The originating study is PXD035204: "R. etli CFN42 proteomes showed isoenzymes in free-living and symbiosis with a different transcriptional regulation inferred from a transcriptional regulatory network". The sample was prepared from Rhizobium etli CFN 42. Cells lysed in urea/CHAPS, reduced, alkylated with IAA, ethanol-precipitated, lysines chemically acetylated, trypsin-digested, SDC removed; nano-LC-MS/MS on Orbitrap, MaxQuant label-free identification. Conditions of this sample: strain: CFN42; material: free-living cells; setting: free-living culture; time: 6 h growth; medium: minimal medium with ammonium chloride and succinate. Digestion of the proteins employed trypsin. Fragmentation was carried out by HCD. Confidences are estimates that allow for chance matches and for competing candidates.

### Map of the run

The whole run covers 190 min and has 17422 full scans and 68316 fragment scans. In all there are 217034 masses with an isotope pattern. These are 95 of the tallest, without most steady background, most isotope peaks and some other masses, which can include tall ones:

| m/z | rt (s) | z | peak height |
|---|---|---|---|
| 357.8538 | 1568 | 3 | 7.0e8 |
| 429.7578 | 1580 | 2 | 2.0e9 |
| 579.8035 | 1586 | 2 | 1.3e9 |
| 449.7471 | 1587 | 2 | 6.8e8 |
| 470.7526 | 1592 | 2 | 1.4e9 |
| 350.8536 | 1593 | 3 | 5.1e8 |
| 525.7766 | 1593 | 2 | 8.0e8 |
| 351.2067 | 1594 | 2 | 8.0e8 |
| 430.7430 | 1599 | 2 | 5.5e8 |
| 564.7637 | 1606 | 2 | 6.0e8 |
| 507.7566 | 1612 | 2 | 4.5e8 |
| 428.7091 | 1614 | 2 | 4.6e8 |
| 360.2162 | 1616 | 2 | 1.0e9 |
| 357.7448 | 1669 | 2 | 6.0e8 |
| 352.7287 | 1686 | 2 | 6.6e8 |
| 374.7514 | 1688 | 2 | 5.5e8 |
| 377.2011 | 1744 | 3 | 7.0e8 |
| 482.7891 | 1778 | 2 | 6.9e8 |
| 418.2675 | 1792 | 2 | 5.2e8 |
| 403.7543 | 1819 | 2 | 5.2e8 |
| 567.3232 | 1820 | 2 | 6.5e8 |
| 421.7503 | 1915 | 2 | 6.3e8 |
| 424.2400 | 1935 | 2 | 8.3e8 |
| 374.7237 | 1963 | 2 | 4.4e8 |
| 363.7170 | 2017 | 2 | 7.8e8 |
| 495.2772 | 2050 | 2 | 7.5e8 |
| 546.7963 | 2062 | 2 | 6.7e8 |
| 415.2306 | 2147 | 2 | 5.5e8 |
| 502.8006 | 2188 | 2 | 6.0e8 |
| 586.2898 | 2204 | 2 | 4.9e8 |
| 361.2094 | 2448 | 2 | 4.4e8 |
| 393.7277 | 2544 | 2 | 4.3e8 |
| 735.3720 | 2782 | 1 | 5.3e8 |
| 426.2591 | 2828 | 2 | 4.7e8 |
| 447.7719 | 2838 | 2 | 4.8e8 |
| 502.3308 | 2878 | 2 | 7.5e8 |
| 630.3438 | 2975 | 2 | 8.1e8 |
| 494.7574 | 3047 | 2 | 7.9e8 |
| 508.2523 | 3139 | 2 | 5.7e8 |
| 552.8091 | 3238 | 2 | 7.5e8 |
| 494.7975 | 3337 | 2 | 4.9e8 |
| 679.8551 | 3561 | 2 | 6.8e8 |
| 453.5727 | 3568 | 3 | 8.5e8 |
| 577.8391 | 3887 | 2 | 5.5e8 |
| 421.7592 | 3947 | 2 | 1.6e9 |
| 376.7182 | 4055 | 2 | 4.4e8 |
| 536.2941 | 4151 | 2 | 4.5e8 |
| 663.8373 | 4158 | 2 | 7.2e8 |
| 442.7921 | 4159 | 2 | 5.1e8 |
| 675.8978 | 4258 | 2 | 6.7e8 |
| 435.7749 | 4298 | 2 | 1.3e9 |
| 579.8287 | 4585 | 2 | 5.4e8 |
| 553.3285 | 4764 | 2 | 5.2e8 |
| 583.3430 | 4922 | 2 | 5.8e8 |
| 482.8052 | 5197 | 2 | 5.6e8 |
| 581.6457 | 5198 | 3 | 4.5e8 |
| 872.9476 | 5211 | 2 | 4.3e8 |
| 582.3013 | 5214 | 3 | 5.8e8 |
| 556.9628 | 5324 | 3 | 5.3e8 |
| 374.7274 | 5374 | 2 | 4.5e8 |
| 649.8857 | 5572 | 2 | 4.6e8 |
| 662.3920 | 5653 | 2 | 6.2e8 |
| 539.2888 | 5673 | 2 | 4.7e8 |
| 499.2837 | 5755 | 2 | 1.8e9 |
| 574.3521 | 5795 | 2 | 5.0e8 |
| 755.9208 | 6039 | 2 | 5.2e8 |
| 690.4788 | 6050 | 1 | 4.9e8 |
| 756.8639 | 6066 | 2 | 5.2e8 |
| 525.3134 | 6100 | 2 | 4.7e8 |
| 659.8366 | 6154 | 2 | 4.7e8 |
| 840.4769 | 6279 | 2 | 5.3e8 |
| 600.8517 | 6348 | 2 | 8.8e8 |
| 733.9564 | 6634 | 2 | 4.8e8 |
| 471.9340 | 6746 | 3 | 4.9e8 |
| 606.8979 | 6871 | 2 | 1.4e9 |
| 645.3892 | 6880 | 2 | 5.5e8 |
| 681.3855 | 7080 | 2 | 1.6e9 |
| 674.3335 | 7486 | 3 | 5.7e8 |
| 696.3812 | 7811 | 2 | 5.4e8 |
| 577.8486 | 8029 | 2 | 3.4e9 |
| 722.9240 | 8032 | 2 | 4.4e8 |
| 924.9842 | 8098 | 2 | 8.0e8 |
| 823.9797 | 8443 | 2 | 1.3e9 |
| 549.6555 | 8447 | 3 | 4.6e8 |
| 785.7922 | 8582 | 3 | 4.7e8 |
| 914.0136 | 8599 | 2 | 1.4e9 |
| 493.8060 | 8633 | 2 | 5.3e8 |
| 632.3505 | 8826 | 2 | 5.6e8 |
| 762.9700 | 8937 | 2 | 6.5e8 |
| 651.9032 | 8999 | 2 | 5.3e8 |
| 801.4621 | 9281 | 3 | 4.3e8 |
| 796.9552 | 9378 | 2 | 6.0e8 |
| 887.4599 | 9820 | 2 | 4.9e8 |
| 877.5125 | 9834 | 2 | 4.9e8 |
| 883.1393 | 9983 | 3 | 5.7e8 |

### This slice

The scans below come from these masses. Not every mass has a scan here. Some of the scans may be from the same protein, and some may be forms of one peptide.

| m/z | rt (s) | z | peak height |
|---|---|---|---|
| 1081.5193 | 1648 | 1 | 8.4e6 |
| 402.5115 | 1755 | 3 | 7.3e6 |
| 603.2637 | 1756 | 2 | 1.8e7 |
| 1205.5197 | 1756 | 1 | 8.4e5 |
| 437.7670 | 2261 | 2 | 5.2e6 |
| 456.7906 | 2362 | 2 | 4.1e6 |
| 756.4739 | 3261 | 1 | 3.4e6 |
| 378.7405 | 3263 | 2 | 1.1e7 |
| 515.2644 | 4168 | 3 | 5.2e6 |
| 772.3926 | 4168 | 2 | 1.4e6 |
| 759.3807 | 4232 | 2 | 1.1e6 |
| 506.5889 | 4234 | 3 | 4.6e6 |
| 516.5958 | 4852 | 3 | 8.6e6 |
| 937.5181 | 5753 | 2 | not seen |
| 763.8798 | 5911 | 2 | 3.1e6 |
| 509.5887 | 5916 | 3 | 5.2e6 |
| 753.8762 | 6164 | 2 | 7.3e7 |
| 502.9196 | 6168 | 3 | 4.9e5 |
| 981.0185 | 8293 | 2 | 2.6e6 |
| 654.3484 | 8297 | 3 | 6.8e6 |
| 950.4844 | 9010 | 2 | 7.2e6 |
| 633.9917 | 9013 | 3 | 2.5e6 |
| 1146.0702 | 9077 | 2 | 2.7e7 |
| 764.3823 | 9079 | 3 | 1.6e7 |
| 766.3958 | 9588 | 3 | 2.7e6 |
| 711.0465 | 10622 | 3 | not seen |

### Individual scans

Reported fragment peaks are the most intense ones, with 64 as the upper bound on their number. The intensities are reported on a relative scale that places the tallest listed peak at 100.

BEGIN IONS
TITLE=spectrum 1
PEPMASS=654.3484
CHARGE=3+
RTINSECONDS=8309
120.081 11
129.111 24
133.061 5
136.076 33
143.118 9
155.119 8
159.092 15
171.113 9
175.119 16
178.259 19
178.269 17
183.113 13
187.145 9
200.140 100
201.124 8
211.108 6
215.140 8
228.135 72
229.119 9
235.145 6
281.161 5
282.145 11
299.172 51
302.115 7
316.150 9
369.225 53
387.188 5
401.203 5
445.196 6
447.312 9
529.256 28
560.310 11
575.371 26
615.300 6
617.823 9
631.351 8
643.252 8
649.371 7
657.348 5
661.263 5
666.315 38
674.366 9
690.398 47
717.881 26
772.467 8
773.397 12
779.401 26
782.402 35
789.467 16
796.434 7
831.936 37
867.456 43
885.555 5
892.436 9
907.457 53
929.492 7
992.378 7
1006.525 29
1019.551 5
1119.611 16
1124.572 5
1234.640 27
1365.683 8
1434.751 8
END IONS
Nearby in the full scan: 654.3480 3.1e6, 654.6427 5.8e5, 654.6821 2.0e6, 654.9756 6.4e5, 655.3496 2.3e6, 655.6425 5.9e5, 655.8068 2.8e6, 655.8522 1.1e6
Fragment assignments: 175.119 y1 +R | 369.225 y3 +PP | 529.256 y4 +C(cam) | 666.315 y5 +H | 779.401 y6 +L | 907.457 y7 +Q | 1006.525 y8 +V | 1119.611 y9 +L | 560.310 y9++ | 1234.640 y10 +D | 617.823 y10++ | 674.366 y11++ +L | 1434.751 y12 +S | 717.881 y12++ | 782.402 y13++ +E | 831.936 y14++ +V | 867.456 y15++ +A | 228.135 b2 +NL | 299.172 b3 +A | 773.397 y13-H2O++ | 211.108 b2-NH3 | 281.161 b3-H2O | 282.145 b3-NH3 | 200.140 a2 | 143.118 int. AV-CO | 171.113 int. AV | 183.113 int. SL-H2O | 201.124 int. SL | 229.119 int. VE | 316.150 int. VES | 387.188 int. AVES | 445.196 int. ESLD
Candidates, best first:
1) NLAVESLDLVQLHC(cam)PPR [confident, 99%]

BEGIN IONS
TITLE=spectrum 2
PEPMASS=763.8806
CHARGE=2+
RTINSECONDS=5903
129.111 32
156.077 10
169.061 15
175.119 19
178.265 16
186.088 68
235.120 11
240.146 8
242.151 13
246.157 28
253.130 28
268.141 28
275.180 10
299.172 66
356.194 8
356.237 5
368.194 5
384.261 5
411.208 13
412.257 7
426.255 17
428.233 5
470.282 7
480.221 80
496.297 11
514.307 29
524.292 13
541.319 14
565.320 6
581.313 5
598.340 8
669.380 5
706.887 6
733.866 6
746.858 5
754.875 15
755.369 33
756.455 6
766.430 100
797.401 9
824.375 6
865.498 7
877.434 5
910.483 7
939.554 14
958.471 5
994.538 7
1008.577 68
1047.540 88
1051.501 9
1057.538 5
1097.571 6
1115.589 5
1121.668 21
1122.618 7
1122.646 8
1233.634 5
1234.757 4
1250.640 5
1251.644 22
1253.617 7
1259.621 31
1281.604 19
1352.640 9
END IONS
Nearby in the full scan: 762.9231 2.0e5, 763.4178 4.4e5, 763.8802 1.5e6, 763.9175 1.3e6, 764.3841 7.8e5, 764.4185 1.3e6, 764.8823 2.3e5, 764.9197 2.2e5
Fragment assignments: 175.119 y1 +R | 246.157 y2 +A | 797.401 y6 | 910.483 y7 +L | 1047.540 y8 +H | 1259.621 y10 +PD | 268.141 b2 +(pyro)-QR | 480.221 b4 +PD | 877.434 b7 +HLF | 1281.604 b10 +FQE | 1352.640 b11 +A | 240.146 a2 | 1253.617 a10 | 754.875 prec-H2O++ | 755.369 prec-NH3++
Candidates, best first:
1) (pyro)-QRPDHLFFQEAR [confident, 99%]

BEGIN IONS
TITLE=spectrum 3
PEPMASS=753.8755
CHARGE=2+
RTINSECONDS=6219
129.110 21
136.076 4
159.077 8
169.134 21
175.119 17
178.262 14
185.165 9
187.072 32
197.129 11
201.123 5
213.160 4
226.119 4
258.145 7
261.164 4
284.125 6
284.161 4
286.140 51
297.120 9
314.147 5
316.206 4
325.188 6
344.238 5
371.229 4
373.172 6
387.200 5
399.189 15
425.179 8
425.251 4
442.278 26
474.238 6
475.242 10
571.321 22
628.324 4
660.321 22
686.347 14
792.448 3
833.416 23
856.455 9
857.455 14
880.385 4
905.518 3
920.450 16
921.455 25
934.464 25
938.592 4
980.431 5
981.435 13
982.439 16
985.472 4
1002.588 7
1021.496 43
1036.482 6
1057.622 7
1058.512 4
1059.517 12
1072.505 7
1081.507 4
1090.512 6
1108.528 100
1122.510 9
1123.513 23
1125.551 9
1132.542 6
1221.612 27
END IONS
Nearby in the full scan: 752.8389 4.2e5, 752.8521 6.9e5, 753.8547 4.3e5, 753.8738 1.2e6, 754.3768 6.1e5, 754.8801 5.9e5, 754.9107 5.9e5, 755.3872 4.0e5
Fragment assignments: 175.119 y1 +R | 442.278 y4 +PAV | 571.321 y5 +E | 686.347 y6 +D | 833.416 y7 +F | 934.464 y8 +T | 1021.496 y9 +S | 1108.528 y10 +S | 1221.612 y11 +I | 187.072 b2 +GE | 286.140 b3 +V | 425.251 y4-NH3 | 1090.512 y10-H2O | 159.077 a2 | 258.145 a3 | 185.165 int. VI-CO | 201.123 int. IS | 213.160 int. VI
Candidates, best first:
1) GEVISSTFDEPAVR [confident, 99%]

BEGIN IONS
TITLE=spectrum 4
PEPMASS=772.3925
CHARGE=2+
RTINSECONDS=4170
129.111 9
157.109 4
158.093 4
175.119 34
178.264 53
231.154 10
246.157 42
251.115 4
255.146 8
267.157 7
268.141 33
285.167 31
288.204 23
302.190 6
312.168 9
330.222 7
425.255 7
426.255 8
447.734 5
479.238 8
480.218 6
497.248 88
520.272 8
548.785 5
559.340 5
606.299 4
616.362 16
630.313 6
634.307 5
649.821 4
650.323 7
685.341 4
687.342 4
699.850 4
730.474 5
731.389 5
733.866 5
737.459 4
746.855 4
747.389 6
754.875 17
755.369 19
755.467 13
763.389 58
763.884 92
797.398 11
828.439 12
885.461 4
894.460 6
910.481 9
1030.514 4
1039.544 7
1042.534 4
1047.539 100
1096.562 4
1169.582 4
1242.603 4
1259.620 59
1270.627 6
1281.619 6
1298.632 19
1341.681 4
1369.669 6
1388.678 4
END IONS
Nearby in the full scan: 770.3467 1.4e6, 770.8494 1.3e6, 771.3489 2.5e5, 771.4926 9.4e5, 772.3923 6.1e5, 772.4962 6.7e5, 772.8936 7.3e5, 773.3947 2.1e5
Relative to scan 2, this peptide measures about 17.02 Da heavier. Shared peaks include that scan's y1, y2, y6, y7, y8 and y10. Moved by the same mass: that scan's b2 to 285.167, b4 to 497.248, b7 to 894.460, b10 to 1298.632, b11 to 1369.669.
Fragment assignments: 175.119 y1 +R | 246.157 y2 +A | 650.323 y5 +FQE | 797.398 y6 +F | 910.481 y7 +L | 1047.539 y8 +H | 1259.620 y10 +PD | 630.313 y10++ | 285.167 b2 +QR | 497.248 b4 +PD | 634.307 b5 +H | 747.389 b6 +L | 894.460 b7 +F | 447.734 b7++ | 1169.582 b9 +FQ | 1298.632 b10 +E | 649.821 b10++ | 1369.669 b11 +A | 685.341 b11++ | 157.109 y1-H2O | 158.093 y1-NH3 | 1030.514 y8-NH3 | 1242.603 y10-NH3 | 699.850 y11-NH3++ | 267.157 b2-H2O | 268.141 b2-NH3 | 479.238 b4-H2O | 480.218 b4-NH3 | 1341.681 a11 | 763.389 prec-H2O++ | 763.884 prec-NH3++
Candidates, best first:
1) QRPDHLFFQEAR [confident, 99%]

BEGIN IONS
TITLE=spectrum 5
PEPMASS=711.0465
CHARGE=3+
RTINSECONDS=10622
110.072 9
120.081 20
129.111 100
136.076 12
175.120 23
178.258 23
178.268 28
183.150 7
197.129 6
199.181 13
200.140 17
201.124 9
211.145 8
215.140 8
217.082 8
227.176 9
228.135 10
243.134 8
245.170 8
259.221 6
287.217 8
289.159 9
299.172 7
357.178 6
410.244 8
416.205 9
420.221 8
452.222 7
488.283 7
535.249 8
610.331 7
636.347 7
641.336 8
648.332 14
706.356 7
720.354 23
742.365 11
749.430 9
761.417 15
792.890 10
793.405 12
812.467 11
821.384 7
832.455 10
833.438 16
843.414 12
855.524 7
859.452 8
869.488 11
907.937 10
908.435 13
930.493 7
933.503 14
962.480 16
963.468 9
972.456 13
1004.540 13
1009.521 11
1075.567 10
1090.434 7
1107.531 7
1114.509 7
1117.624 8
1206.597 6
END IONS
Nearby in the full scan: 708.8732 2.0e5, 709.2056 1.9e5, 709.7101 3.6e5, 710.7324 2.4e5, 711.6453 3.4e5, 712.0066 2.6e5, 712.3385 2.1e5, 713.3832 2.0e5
Fragment assignments: 175.120 y1 +R | 420.221 y4 +TGS | 535.249 y5 +D | 648.332 y6 +I | 761.417 y7 +L | 832.455 y8 +A | 933.503 y9 +T | 1004.540 y10 +A | 1117.624 y11 +I | 228.135 b2 +NI | 357.178 b3 +E | 200.140 a2
Candidates, best first:
1) NIEEGGSLTIIATALIDTGSR [confident, 99%]

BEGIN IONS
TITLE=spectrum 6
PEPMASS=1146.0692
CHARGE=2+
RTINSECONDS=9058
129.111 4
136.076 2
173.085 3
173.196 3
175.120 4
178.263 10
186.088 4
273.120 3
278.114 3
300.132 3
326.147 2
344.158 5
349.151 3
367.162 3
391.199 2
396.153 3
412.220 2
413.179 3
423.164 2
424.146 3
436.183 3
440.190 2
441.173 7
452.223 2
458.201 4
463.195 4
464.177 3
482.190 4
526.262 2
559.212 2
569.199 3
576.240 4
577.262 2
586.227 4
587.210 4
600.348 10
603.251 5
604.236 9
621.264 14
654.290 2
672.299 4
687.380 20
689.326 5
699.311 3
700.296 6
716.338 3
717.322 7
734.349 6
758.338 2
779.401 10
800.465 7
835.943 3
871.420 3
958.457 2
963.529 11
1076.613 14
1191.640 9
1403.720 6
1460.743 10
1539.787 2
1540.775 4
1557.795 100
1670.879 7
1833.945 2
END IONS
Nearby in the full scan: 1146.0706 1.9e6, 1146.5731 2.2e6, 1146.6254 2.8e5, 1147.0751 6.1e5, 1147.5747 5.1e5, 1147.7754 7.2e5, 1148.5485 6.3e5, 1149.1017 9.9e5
Fragment assignments: 175.120 y1 +R | 600.348 y5 | 687.380 y6 +S | 800.465 y7 +I | 963.529 y8 +Y | 1076.613 y9 +I | 1191.640 y10 +D | 1403.720 y12 +PD | 1460.743 y13 +G | 1557.795 y14 +P | 779.401 y14++ | 1670.879 y15 +L | 835.943 y15++ | 1833.945 y16 +Y | 273.120 b3 +SAN | 344.158 b4 +A | 458.201 b5 +N | 621.264 b6 +Y | 734.349 b7 +L | 1539.787 y14-H2O | 1540.775 y14-NH3 | 326.147 b4-H2O | 440.190 b5-H2O | 441.173 b5-NH3 | 603.251 b6-H2O | 604.236 b6-NH3 | 716.338 b7-H2O | 717.322 b7-NH3 | 186.088 int. AN | 278.114 int. NY | 300.132 int. NAN | 349.151 int. ANY | 367.162 int. PGPD | 391.199 int. NYL | 463.195 int. NANY | 482.190 int. PGPDD | 136.076 Imm-Y
Candidates, best first:
1) SANANYLPGPDDIYISPSQIR [confident, 99%]

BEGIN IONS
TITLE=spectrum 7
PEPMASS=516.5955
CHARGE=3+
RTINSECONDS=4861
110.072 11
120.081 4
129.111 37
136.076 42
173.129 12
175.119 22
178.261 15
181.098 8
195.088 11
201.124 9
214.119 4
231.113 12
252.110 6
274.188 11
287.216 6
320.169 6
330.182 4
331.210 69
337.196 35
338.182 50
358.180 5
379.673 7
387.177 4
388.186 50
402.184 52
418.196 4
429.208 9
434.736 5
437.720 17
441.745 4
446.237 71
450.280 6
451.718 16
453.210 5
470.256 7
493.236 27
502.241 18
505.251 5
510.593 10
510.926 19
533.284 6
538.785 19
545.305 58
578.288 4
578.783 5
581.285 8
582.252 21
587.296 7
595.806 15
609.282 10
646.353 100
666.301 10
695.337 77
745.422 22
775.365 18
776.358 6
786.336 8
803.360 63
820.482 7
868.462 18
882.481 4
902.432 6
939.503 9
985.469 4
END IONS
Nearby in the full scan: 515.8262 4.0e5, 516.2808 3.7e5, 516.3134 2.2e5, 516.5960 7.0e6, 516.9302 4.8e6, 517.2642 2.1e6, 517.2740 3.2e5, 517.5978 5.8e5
Fragment assignments: nothing assigned
Candidates, best first: unassigned

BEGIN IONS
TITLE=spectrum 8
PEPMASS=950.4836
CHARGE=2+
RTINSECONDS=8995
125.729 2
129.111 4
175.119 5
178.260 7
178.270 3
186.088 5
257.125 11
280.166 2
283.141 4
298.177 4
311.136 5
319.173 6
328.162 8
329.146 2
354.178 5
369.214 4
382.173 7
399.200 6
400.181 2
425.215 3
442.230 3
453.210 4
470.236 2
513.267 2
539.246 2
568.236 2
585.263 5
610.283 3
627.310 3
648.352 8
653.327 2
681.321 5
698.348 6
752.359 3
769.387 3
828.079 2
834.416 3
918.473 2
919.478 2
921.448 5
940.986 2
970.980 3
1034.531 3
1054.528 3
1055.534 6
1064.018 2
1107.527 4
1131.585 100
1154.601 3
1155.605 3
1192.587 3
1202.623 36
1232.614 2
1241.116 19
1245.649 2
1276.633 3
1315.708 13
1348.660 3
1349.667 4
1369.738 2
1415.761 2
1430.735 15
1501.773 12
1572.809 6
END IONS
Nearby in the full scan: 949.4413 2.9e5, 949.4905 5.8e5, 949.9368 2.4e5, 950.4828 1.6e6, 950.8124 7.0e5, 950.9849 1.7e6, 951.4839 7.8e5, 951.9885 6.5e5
Fragment assignments: 175.119 y1 +R | 648.352 y6 | 834.416 y8 +AD | 921.448 y9 +S | 1034.531 y10 +L | 1131.585 y11 +P | 1202.623 y12 +A | 1315.708 y13 +L | 1430.735 y14 +D | 1501.773 y15 +A | 1572.809 y16 +A | 186.088 b2 +AN | 257.125 b3 +A | 328.162 b4 +A | 399.200 b5 +A | 470.236 b6 +A | 585.263 b7 +D | 698.348 b8 +L | 769.387 b9 +A | 311.136 b4-NH3 | 382.173 b5-NH3 | 453.210 b6-NH3 | 568.236 b7-NH3 | 681.321 b8-NH3 | 752.359 b9-NH3 | 280.166 int. PLS-H2O | 298.177 int. PLS | 329.146 int. AAAD | 369.214 int. APLS
Candidates, best first:
1) ANAAAADLAPLSADVMAATR [confident, 98%]

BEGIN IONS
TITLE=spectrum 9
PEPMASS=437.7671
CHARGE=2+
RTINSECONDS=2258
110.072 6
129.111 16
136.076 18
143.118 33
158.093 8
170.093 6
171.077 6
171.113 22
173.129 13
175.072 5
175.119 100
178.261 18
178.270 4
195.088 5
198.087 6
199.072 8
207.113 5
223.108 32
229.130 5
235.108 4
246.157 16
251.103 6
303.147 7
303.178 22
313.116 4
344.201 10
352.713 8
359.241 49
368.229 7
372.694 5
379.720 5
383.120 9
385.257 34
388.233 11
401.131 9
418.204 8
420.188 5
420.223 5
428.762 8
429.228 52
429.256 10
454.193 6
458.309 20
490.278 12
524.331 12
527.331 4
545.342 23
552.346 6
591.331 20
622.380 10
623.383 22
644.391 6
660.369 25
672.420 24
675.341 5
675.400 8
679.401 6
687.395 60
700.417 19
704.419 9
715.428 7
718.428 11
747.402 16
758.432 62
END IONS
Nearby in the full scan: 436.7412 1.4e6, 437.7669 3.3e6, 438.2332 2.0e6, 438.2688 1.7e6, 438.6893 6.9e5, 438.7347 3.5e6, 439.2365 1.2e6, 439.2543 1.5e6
Fragment assignments: 175.119 y1 +R | 385.257 y3 +PL | 704.419 y5 +YR | 352.713 y5++ | 388.233 y6++ +A | 171.113 b2 +VA | 490.278 b4 +YR | 700.417 b6 +PL | 158.093 y1-NH3 | 368.229 y3-NH3 | 524.331 y4-NH3 | 687.395 y5-NH3 | 344.201 y5-NH3++ | 758.432 y6-NH3 | 379.720 y6-NH3++ | 143.118 a2 | 672.420 a6 | 428.762 prec-H2O++ | 429.256 prec-NH3++ | 207.113 int. AY-CO | 235.108 int. AY | 136.076 Imm-Y
Candidates, best first:
1) VAYRPLR [fairly confident, 95%]
Probably co-isolated: QSDSVLAR (2+), giving 246.157 y2 | 359.241 y3 | 458.309 y4 | 545.342 y5 | 660.369 y6 | 747.402 y7

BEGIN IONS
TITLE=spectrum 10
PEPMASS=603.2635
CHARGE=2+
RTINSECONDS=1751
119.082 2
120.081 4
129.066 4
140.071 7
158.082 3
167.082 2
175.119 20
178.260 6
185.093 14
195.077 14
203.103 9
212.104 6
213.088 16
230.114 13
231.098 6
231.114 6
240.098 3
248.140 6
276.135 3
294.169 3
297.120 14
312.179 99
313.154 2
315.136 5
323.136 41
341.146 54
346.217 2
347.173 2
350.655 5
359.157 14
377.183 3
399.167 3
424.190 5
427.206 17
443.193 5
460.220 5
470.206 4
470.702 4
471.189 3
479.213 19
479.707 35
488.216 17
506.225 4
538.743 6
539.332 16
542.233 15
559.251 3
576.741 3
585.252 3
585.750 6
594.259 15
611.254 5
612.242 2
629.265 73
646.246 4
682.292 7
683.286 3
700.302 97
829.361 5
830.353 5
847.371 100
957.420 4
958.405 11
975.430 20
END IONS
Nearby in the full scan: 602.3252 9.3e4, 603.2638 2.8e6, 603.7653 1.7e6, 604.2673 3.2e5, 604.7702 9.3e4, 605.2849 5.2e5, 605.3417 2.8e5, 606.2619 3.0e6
Fragment assignments: 175.119 y1 +R | 312.179 y2 +H | 427.206 y3 +D | 542.233 y4 +D | 629.265 y5 +S | 315.136 y5++ | 700.302 y6 +A | 350.655 y6++ | 847.371 y7 +F | 424.190 y7++ | 975.430 y8 +Q | 488.216 y8++ | 538.743 y9++ +T | 231.098 b2 +ET | 359.157 b3 +Q | 506.225 b4 +F | 294.169 y2-H2O | 611.254 y5-H2O | 612.242 y5-NH3 | 682.292 y6-H2O | 829.361 y7-H2O | 830.353 y7-NH3 | 957.420 y8-H2O | 958.405 y8-NH3 | 479.213 y8-H2O++ | 479.707 y8-NH3++ | 213.088 b2-H2O | 341.146 b3-H2O | 559.251 b5-H2O | 203.103 a2 | 594.259 prec-H2O++ | 212.104 int. TQ-H2O | 230.114 int. TQ | 248.140 int. QF-CO | 276.135 int. QF | 347.173 int. QFA | 377.183 int. TQF | 120.081 Imm-F
Candidates, best first:
1) ETQFASDDHR [confident, 99%]

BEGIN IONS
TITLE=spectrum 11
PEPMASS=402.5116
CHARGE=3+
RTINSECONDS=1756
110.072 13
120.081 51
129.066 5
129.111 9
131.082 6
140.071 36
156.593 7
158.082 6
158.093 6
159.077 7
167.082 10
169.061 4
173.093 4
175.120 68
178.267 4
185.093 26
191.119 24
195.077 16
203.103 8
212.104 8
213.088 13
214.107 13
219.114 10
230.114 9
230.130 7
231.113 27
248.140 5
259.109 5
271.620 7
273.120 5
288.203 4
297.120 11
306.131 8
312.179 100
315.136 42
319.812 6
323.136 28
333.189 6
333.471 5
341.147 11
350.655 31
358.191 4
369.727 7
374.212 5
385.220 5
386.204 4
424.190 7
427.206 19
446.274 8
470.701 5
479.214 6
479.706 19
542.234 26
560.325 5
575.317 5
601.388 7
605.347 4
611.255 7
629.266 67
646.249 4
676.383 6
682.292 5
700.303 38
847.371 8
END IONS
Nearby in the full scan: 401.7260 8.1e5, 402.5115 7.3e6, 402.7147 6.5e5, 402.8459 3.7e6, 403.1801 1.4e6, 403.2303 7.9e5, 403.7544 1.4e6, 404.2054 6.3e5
Same neutral mass as scan 10, in a different charge state and at about the same time. Shared peaks include that scan's y3, y4, y5, y5++, y6, y6++, y7 and y7++.
Fragment assignments: 175.120 y1 +R | 312.179 y2 +H | 156.593 y2++ | 427.206 y3 +D | 214.107 y3++ | 542.234 y4 +D | 271.620 y4++ | 629.266 y5 +S | 315.136 y5++ | 700.303 y6 +A | 350.655 y6++ | 847.371 y7 +F | 424.190 y7++ | 158.093 y1-NH3 | 611.255 y5-H2O | 306.131 y5-H2O++ | 682.292 y6-H2O | 479.214 y8-H2O++ | 479.706 y8-NH3++ | 213.088 b2-H2O | 341.147 b3-H2O | 203.103 a2 | 131.082 int. AS-CO | 159.077 int. AS | 191.119 int. FA-CO | 219.114 int. FA | 110.072 Imm-H | 120.081 Imm-F
Candidates, best first:
1) ETQFASDDHR [confident, 99%]
Probably co-isolated: AGTEIASR (2+), giving 129.066 b2 | 230.114 b3 | 333.189 y3 | 446.274 y4 | 575.317 y5

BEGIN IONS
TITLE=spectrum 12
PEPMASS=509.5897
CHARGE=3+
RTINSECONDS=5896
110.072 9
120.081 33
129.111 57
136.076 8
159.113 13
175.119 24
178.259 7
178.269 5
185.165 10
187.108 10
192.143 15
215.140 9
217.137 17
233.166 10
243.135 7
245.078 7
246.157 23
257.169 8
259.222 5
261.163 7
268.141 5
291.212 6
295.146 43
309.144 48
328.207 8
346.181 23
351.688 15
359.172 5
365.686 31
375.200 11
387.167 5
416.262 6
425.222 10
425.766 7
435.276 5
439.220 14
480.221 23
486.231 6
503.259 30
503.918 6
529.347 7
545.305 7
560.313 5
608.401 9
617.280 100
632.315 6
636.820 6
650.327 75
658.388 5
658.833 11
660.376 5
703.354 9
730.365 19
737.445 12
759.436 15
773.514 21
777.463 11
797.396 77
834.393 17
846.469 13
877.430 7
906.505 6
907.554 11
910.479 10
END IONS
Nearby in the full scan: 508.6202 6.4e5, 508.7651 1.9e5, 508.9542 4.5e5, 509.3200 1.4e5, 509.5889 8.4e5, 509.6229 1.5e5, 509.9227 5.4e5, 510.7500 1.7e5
The same neutral mass as scan 2, at another charge and at about the same time. The peaks in common include scan 2's b2, b4, b7, y1, y2, y6 and y7.
Fragment assignments: 175.119 y1 +R | 246.157 y2 +A | 375.200 y3 +E | 503.259 y4 +Q | 650.327 y5 +F | 797.396 y6 +F | 910.479 y7 +L | 268.141 b2 +(pyro)-QR | 480.221 b4 +PD | 617.280 b5 +H | 309.144 b5++ | 730.365 b6 +L | 365.686 b6++ | 877.430 b7 +F | 439.220 b7++ | 486.231 y4-NH3 | 632.315 y5-H2O | 503.918 prec-NH3+++ | 233.166 int. LF-CO | 261.163 int. LF | 295.146 int. FF | 110.072 Imm-H | 120.081 Imm-F
Candidates, best first:
1) (pyro)-QRPDHLFFQEAR [confident, 99%]

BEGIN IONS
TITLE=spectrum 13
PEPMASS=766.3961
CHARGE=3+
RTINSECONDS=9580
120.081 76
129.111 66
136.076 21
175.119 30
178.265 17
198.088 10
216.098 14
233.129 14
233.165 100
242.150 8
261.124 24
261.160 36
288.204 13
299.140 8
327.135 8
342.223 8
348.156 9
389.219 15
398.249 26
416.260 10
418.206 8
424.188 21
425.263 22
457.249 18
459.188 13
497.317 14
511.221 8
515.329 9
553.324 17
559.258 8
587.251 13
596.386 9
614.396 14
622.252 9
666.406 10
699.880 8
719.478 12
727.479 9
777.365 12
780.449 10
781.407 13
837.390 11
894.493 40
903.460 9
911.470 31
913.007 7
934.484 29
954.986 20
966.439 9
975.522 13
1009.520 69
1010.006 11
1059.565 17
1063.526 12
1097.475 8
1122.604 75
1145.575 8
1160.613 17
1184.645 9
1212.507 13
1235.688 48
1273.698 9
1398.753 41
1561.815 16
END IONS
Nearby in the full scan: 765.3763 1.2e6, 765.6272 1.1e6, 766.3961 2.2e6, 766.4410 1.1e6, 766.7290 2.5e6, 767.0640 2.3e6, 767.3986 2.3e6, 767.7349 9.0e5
Fragment assignments: 175.119 y1 +R | 288.204 y2 +I | 425.263 y3 +H | 553.324 y4 +Q | 666.406 y5 +L | 780.449 y6 +N | 894.493 y7 +N | 1009.520 y8 +D | 1122.604 y9 +L | 1235.688 y10 +L | 1398.753 y11 +Y | 699.880 y11++ | 1561.815 y12 +Y | 781.407 y12++ | 911.470 y14++ +PY | 954.986 y15++ +S | 261.160 b2 +FL | 389.219 b3 +Q | 1010.006 y16-H2O++ | 233.165 a2 | 198.088 int. QS-H2O | 216.098 int. QS | 233.129 int. PY-CO | 242.150 int. LQ | 261.124 int. PY | 299.140 int. YY-CO | 327.135 int. YY | 348.156 int. SPY | 424.188 int. PYY | 511.221 int. SPYY | 587.251 int. PYYY | 120.081 Imm-F | 136.076 Imm-Y
Candidates, best first:
1) FLQSPYYYLLDNNLQHIR [confident, 99%]

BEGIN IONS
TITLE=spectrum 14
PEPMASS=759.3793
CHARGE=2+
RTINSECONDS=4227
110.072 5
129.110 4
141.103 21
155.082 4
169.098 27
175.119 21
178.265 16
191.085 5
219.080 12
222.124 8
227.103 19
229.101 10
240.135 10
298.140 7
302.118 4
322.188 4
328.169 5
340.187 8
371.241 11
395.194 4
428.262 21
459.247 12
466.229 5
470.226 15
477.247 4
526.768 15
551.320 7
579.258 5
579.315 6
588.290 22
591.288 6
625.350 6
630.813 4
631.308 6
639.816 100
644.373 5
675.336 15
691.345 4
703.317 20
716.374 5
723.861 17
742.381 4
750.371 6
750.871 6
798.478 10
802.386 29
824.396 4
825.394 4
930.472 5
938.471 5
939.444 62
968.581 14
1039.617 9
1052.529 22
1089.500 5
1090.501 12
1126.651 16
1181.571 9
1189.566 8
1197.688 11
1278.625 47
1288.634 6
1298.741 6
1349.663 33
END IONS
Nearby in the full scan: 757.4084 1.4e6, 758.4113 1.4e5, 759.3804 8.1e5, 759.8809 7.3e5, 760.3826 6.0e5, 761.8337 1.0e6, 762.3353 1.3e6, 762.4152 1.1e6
Fragment assignments: 175.119 y1 +R | 322.188 y2 +F | 459.247 y3 +H | 588.290 y4 +E | 703.317 y5 +D | 802.386 y6 +V | 939.444 y7 +H | 470.226 y7++ | 1052.529 y8 +I | 526.768 y8++ | 1181.571 y9 +E | 591.288 y9++ | 1278.625 y10 +P | 639.816 y10++ | 1349.663 y11 +A | 675.336 y11++ | 723.861 y12++ +P | 169.098 b2 +AP | 240.135 b3 +A | 466.229 b5 +PE | 579.315 b6 +I | 716.374 b7 +H | 930.472 b9 +VD | 630.813 y10-H2O++ | 631.308 y10-NH3++ | 222.124 b3-H2O | 141.103 a2 | 551.320 a6 | 750.371 prec-H2O++ | 750.871 prec-NH3++ | 227.103 int. PE | 298.140 int. APE | 340.187 int. PEI | 395.194 int. PAPE | 477.247 int. PEIH | 691.345 int. PEIHVD | 110.072 Imm-H
Candidates, best first:
1) APAPEIHVDEHFR [tentative, 50%]
2) APAPELHVDEHFR [tentative, 50%]

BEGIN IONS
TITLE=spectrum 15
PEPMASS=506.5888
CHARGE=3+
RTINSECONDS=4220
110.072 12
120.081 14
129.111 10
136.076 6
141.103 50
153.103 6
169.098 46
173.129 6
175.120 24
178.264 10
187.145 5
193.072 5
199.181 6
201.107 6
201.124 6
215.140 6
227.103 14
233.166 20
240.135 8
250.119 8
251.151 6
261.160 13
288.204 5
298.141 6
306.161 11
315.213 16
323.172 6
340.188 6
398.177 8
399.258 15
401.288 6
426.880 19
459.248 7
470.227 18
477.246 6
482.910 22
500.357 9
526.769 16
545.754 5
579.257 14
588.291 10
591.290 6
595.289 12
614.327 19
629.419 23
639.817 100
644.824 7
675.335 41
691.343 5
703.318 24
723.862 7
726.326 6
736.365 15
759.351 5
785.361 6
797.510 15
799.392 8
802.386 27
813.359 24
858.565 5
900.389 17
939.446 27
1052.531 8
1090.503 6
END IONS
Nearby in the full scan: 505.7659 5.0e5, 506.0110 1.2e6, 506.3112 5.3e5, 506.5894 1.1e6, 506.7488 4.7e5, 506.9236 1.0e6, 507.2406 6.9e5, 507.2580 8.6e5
Fragment assignments: 175.120 y1 +R | 459.248 y3 +HF | 588.291 y4 +E | 703.318 y5 +D | 802.386 y6 +V | 939.446 y7 +H | 470.227 y7++ | 1052.531 y8 +I | 526.769 y8++ | 591.290 y9++ +E | 639.817 y10++ +P | 426.880 y10+++ | 675.335 y11++ +A | 723.862 y12++ +P | 482.910 y12+++ | 169.098 b2 +AP | 240.135 b3 +A | 785.361 y6-NH3 | 141.103 a2 | 227.103 int. PE | 251.151 int. IH | 298.141 int. APE | 340.188 int. PEI | 477.246 int. PEIH | 691.343 int. PEIHVD | 110.072 Imm-H | 120.081 Imm-F
Candidates, best first:
1) APAPEIHVDEHFR [tentative, 50%]
2) APAPELHVDEHFR [tentative, 50%]

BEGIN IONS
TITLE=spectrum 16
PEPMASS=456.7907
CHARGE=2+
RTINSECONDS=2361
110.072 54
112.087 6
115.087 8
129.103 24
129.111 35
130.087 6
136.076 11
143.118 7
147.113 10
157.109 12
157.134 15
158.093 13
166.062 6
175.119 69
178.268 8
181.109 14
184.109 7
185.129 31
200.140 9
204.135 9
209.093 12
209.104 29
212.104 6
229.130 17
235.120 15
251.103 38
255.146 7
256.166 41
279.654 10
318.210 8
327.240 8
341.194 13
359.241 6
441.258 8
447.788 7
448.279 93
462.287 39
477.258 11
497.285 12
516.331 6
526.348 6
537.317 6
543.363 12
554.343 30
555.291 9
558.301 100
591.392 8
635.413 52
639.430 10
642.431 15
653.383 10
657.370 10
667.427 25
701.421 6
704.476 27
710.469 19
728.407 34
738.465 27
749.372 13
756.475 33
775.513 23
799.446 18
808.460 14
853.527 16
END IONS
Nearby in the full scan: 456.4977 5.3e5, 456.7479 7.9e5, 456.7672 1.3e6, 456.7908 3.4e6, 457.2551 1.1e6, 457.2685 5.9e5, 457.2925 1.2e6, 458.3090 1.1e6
Fragment assignments: 175.119 y1 +R | 359.241 y3 +IA | 543.363 y5 +AI | 642.431 y6 +V | 756.475 y7 +N | 441.258 b4 | 554.343 b5 +I | 667.427 b6 +I | 738.465 b7 +A | 157.109 y1-H2O | 158.093 y1-NH3 | 229.130 y2-NH3 | 537.317 b5-NH3 | 526.348 a5 | 639.430 a6 | 710.469 a7 | 447.788 prec-H2O++ | 448.279 prec-NH3++ | 112.087 Imm-R-NH3
Candidates, best first:
1) RNVAIIAR [confident, 99%]

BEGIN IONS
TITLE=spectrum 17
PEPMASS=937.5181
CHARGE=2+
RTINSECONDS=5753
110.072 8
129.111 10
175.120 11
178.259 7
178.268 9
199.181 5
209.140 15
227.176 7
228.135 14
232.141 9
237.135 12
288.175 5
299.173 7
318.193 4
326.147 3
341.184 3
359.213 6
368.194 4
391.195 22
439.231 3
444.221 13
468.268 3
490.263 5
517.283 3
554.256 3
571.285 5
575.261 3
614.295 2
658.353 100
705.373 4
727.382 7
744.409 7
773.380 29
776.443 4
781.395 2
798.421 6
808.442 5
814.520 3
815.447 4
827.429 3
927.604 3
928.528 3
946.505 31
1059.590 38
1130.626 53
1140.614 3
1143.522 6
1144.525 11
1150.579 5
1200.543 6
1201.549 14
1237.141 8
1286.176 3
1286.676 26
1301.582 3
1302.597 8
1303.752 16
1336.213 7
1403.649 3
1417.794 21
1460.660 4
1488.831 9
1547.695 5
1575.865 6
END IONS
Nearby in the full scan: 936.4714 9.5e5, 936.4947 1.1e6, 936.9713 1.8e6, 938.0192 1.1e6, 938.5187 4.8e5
Fragment assignments: nothing assigned
Candidates, best first: no peptide assigned

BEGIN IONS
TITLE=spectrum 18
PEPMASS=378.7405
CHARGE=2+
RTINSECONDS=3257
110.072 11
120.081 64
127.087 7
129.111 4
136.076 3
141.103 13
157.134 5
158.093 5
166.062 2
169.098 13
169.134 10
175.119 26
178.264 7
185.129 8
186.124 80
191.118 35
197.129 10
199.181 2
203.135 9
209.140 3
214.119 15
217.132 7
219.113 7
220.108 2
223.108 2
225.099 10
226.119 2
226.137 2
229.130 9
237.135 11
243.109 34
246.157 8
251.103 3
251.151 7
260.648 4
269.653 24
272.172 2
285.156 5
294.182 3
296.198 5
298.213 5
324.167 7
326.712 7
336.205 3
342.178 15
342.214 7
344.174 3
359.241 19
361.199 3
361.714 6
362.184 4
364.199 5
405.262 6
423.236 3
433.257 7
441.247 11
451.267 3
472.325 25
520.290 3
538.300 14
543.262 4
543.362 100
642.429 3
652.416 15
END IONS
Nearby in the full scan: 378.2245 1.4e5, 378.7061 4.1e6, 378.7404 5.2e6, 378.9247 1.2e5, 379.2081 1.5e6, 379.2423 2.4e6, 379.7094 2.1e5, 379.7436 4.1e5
Against scan 16, this peptide measures about 156.10 Da lighter. The peaks in common include scan 16's y1, y3, y5 and y6. Moved by the same mass: that scan's b4 to 285.156 (b3 here).
Fragment assignments: 175.119 y1 +R | 246.157 y2 +A | 359.241 y3 +I | 472.325 y4 +I | 543.362 y5 +A | 642.429 y6 +V | 214.119 b2 +NV | 285.156 b3 +A | 158.093 y1-NH3 | 229.130 y2-NH3 | 342.214 y3-NH3 | 186.124 a2 | 298.213 int. AII
Candidates, best first:
1) NVAIIAR [confident, 99%]

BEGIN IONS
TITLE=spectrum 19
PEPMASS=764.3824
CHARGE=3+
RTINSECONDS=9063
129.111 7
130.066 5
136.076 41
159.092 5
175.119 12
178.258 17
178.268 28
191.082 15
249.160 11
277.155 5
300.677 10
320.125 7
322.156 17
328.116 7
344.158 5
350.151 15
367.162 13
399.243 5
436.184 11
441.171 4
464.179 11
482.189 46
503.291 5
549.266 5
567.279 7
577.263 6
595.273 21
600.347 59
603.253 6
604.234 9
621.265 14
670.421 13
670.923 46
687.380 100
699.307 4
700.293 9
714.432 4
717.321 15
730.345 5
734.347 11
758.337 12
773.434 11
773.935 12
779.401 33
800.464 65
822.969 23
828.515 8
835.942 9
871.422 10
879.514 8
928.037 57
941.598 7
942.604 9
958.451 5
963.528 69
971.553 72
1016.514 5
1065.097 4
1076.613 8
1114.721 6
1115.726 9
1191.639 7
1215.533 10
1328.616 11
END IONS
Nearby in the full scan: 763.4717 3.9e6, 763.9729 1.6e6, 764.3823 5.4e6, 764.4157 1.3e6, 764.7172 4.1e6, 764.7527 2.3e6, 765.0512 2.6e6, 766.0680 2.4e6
The same neutral mass as scan 6, in a different charge state and at about the same time. Recurring here: scan 6's y5, y6, y7, y8, y9, y10, y14++ and y15++.
Fragment assignments: 175.119 y1 +R | 503.291 y4 +SQI | 600.347 y5 +P | 300.677 y5++ | 687.380 y6 +S | 800.464 y7 +I | 963.528 y8 +Y | 1076.613 y9 +I | 1191.639 y10 +D | 779.401 y14++ | 835.942 y15++ +L | 344.158 b4 | 621.265 b6 +NY | 734.347 b7 +L | 1215.533 b12 | 1328.616 b13 +I | 441.171 b5-NH3 | 603.253 b6-H2O | 604.234 b6-NH3 | 717.321 b7-NH3 | 249.160 int. YL-CO | 277.155 int. YL | 328.116 int. PDD | 367.162 int. PGPD | 482.189 int. PGPDD | 595.273 int. PGPDDI | 136.076 Imm-Y
Candidates, best first:
1) SANANYLPGPDDIYISPSQIR [confident, 99%]

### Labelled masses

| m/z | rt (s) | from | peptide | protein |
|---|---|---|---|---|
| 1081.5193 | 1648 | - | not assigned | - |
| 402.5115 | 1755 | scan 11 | ETQFASDDHR | Probable oxidoreductase protein (Q2K9U1) |
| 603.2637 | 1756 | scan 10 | ETQFASDDHR | Probable oxidoreductase protein (Q2K9U1) |
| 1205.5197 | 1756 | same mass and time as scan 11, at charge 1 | ETQFASDDHR | Probable oxidoreductase protein (Q2K9U1) |
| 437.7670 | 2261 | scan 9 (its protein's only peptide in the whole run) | VAYRPLR | braD (rests on one peptide) |
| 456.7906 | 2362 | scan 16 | RNVAIIAR | Probable oxidoreductase protein (Q2K9U1) |
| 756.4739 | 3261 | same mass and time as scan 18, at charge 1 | NVAIIAR | Probable oxidoreductase protein (Q2K9U1) |
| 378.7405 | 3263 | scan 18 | NVAIIAR | Probable oxidoreductase protein (Q2K9U1) |
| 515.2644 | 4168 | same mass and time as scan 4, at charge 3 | QRPDHLFFQEAR | Probable oxidoreductase protein (Q2K9U1) |
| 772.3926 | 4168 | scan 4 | QRPDHLFFQEAR | Probable oxidoreductase protein (Q2K9U1) |
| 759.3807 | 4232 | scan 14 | APAPEIHVDEHFR (I or L uncertain) | cyaA |
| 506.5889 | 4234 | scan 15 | APAPEIHVDEHFR (I or L uncertain) | cyaA |
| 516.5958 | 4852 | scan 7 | not assigned | - |
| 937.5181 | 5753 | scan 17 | not assigned | - |
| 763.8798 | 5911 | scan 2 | (pyro)-QRPDHLFFQEAR | Probable oxidoreductase protein (Q2K9U1) |
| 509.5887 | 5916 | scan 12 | (pyro)-QRPDHLFFQEAR | Probable oxidoreductase protein (Q2K9U1) |
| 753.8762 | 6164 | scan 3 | GEVISSTFDEPAVR | rho |
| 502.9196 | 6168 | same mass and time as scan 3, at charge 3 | GEVISSTFDEPAVR | rho |
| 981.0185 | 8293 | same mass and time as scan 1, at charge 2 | NLAVESLDLVQLHC(cam)PPR | Probable oxidoreductase protein (Q2K9U1) |
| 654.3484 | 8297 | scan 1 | NLAVESLDLVQLHC(cam)PPR | Probable oxidoreductase protein (Q2K9U1) |
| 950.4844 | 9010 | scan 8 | ANAAAADLAPLSADVMAATR | Probable oxidoreductase protein (Q2K9U1) |
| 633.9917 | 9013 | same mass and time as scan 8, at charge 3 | ANAAAADLAPLSADVMAATR | Probable oxidoreductase protein (Q2K9U1) |
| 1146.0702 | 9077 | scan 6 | SANANYLPGPDDIYISPSQIR | rho |
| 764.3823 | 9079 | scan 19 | SANANYLPGPDDIYISPSQIR | rho |
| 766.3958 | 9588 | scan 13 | FLQSPYYYLLDNNLQHIR | cyaA |
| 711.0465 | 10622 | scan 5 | NIEEGGSLTIIATALIDTGSR | rho |

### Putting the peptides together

- Scans 1, 2, 4, 8, 10, 11, 12, 16 and 18: 6 peptides of Probable oxidoreductase protein (RHE_CH01593, Q2K9U1). These scans cover residues 110-126, 181-192, 194-201, 216-225 and 294-313 of its 328 residues.
- Scans 3, 5, 6 and 19: 3 peptides of Transcription termination factor Rho (rho, Q2K2R9). These scans cover residues 70-90, 228-241 and 309-329 of its 421 residues.
- Scans 13, 14 and 15: 2 peptides of Adenylate cyclase protein (cyaA, Q2K038). These scans cover residues 97-114 and 407-419 of its 453 residues.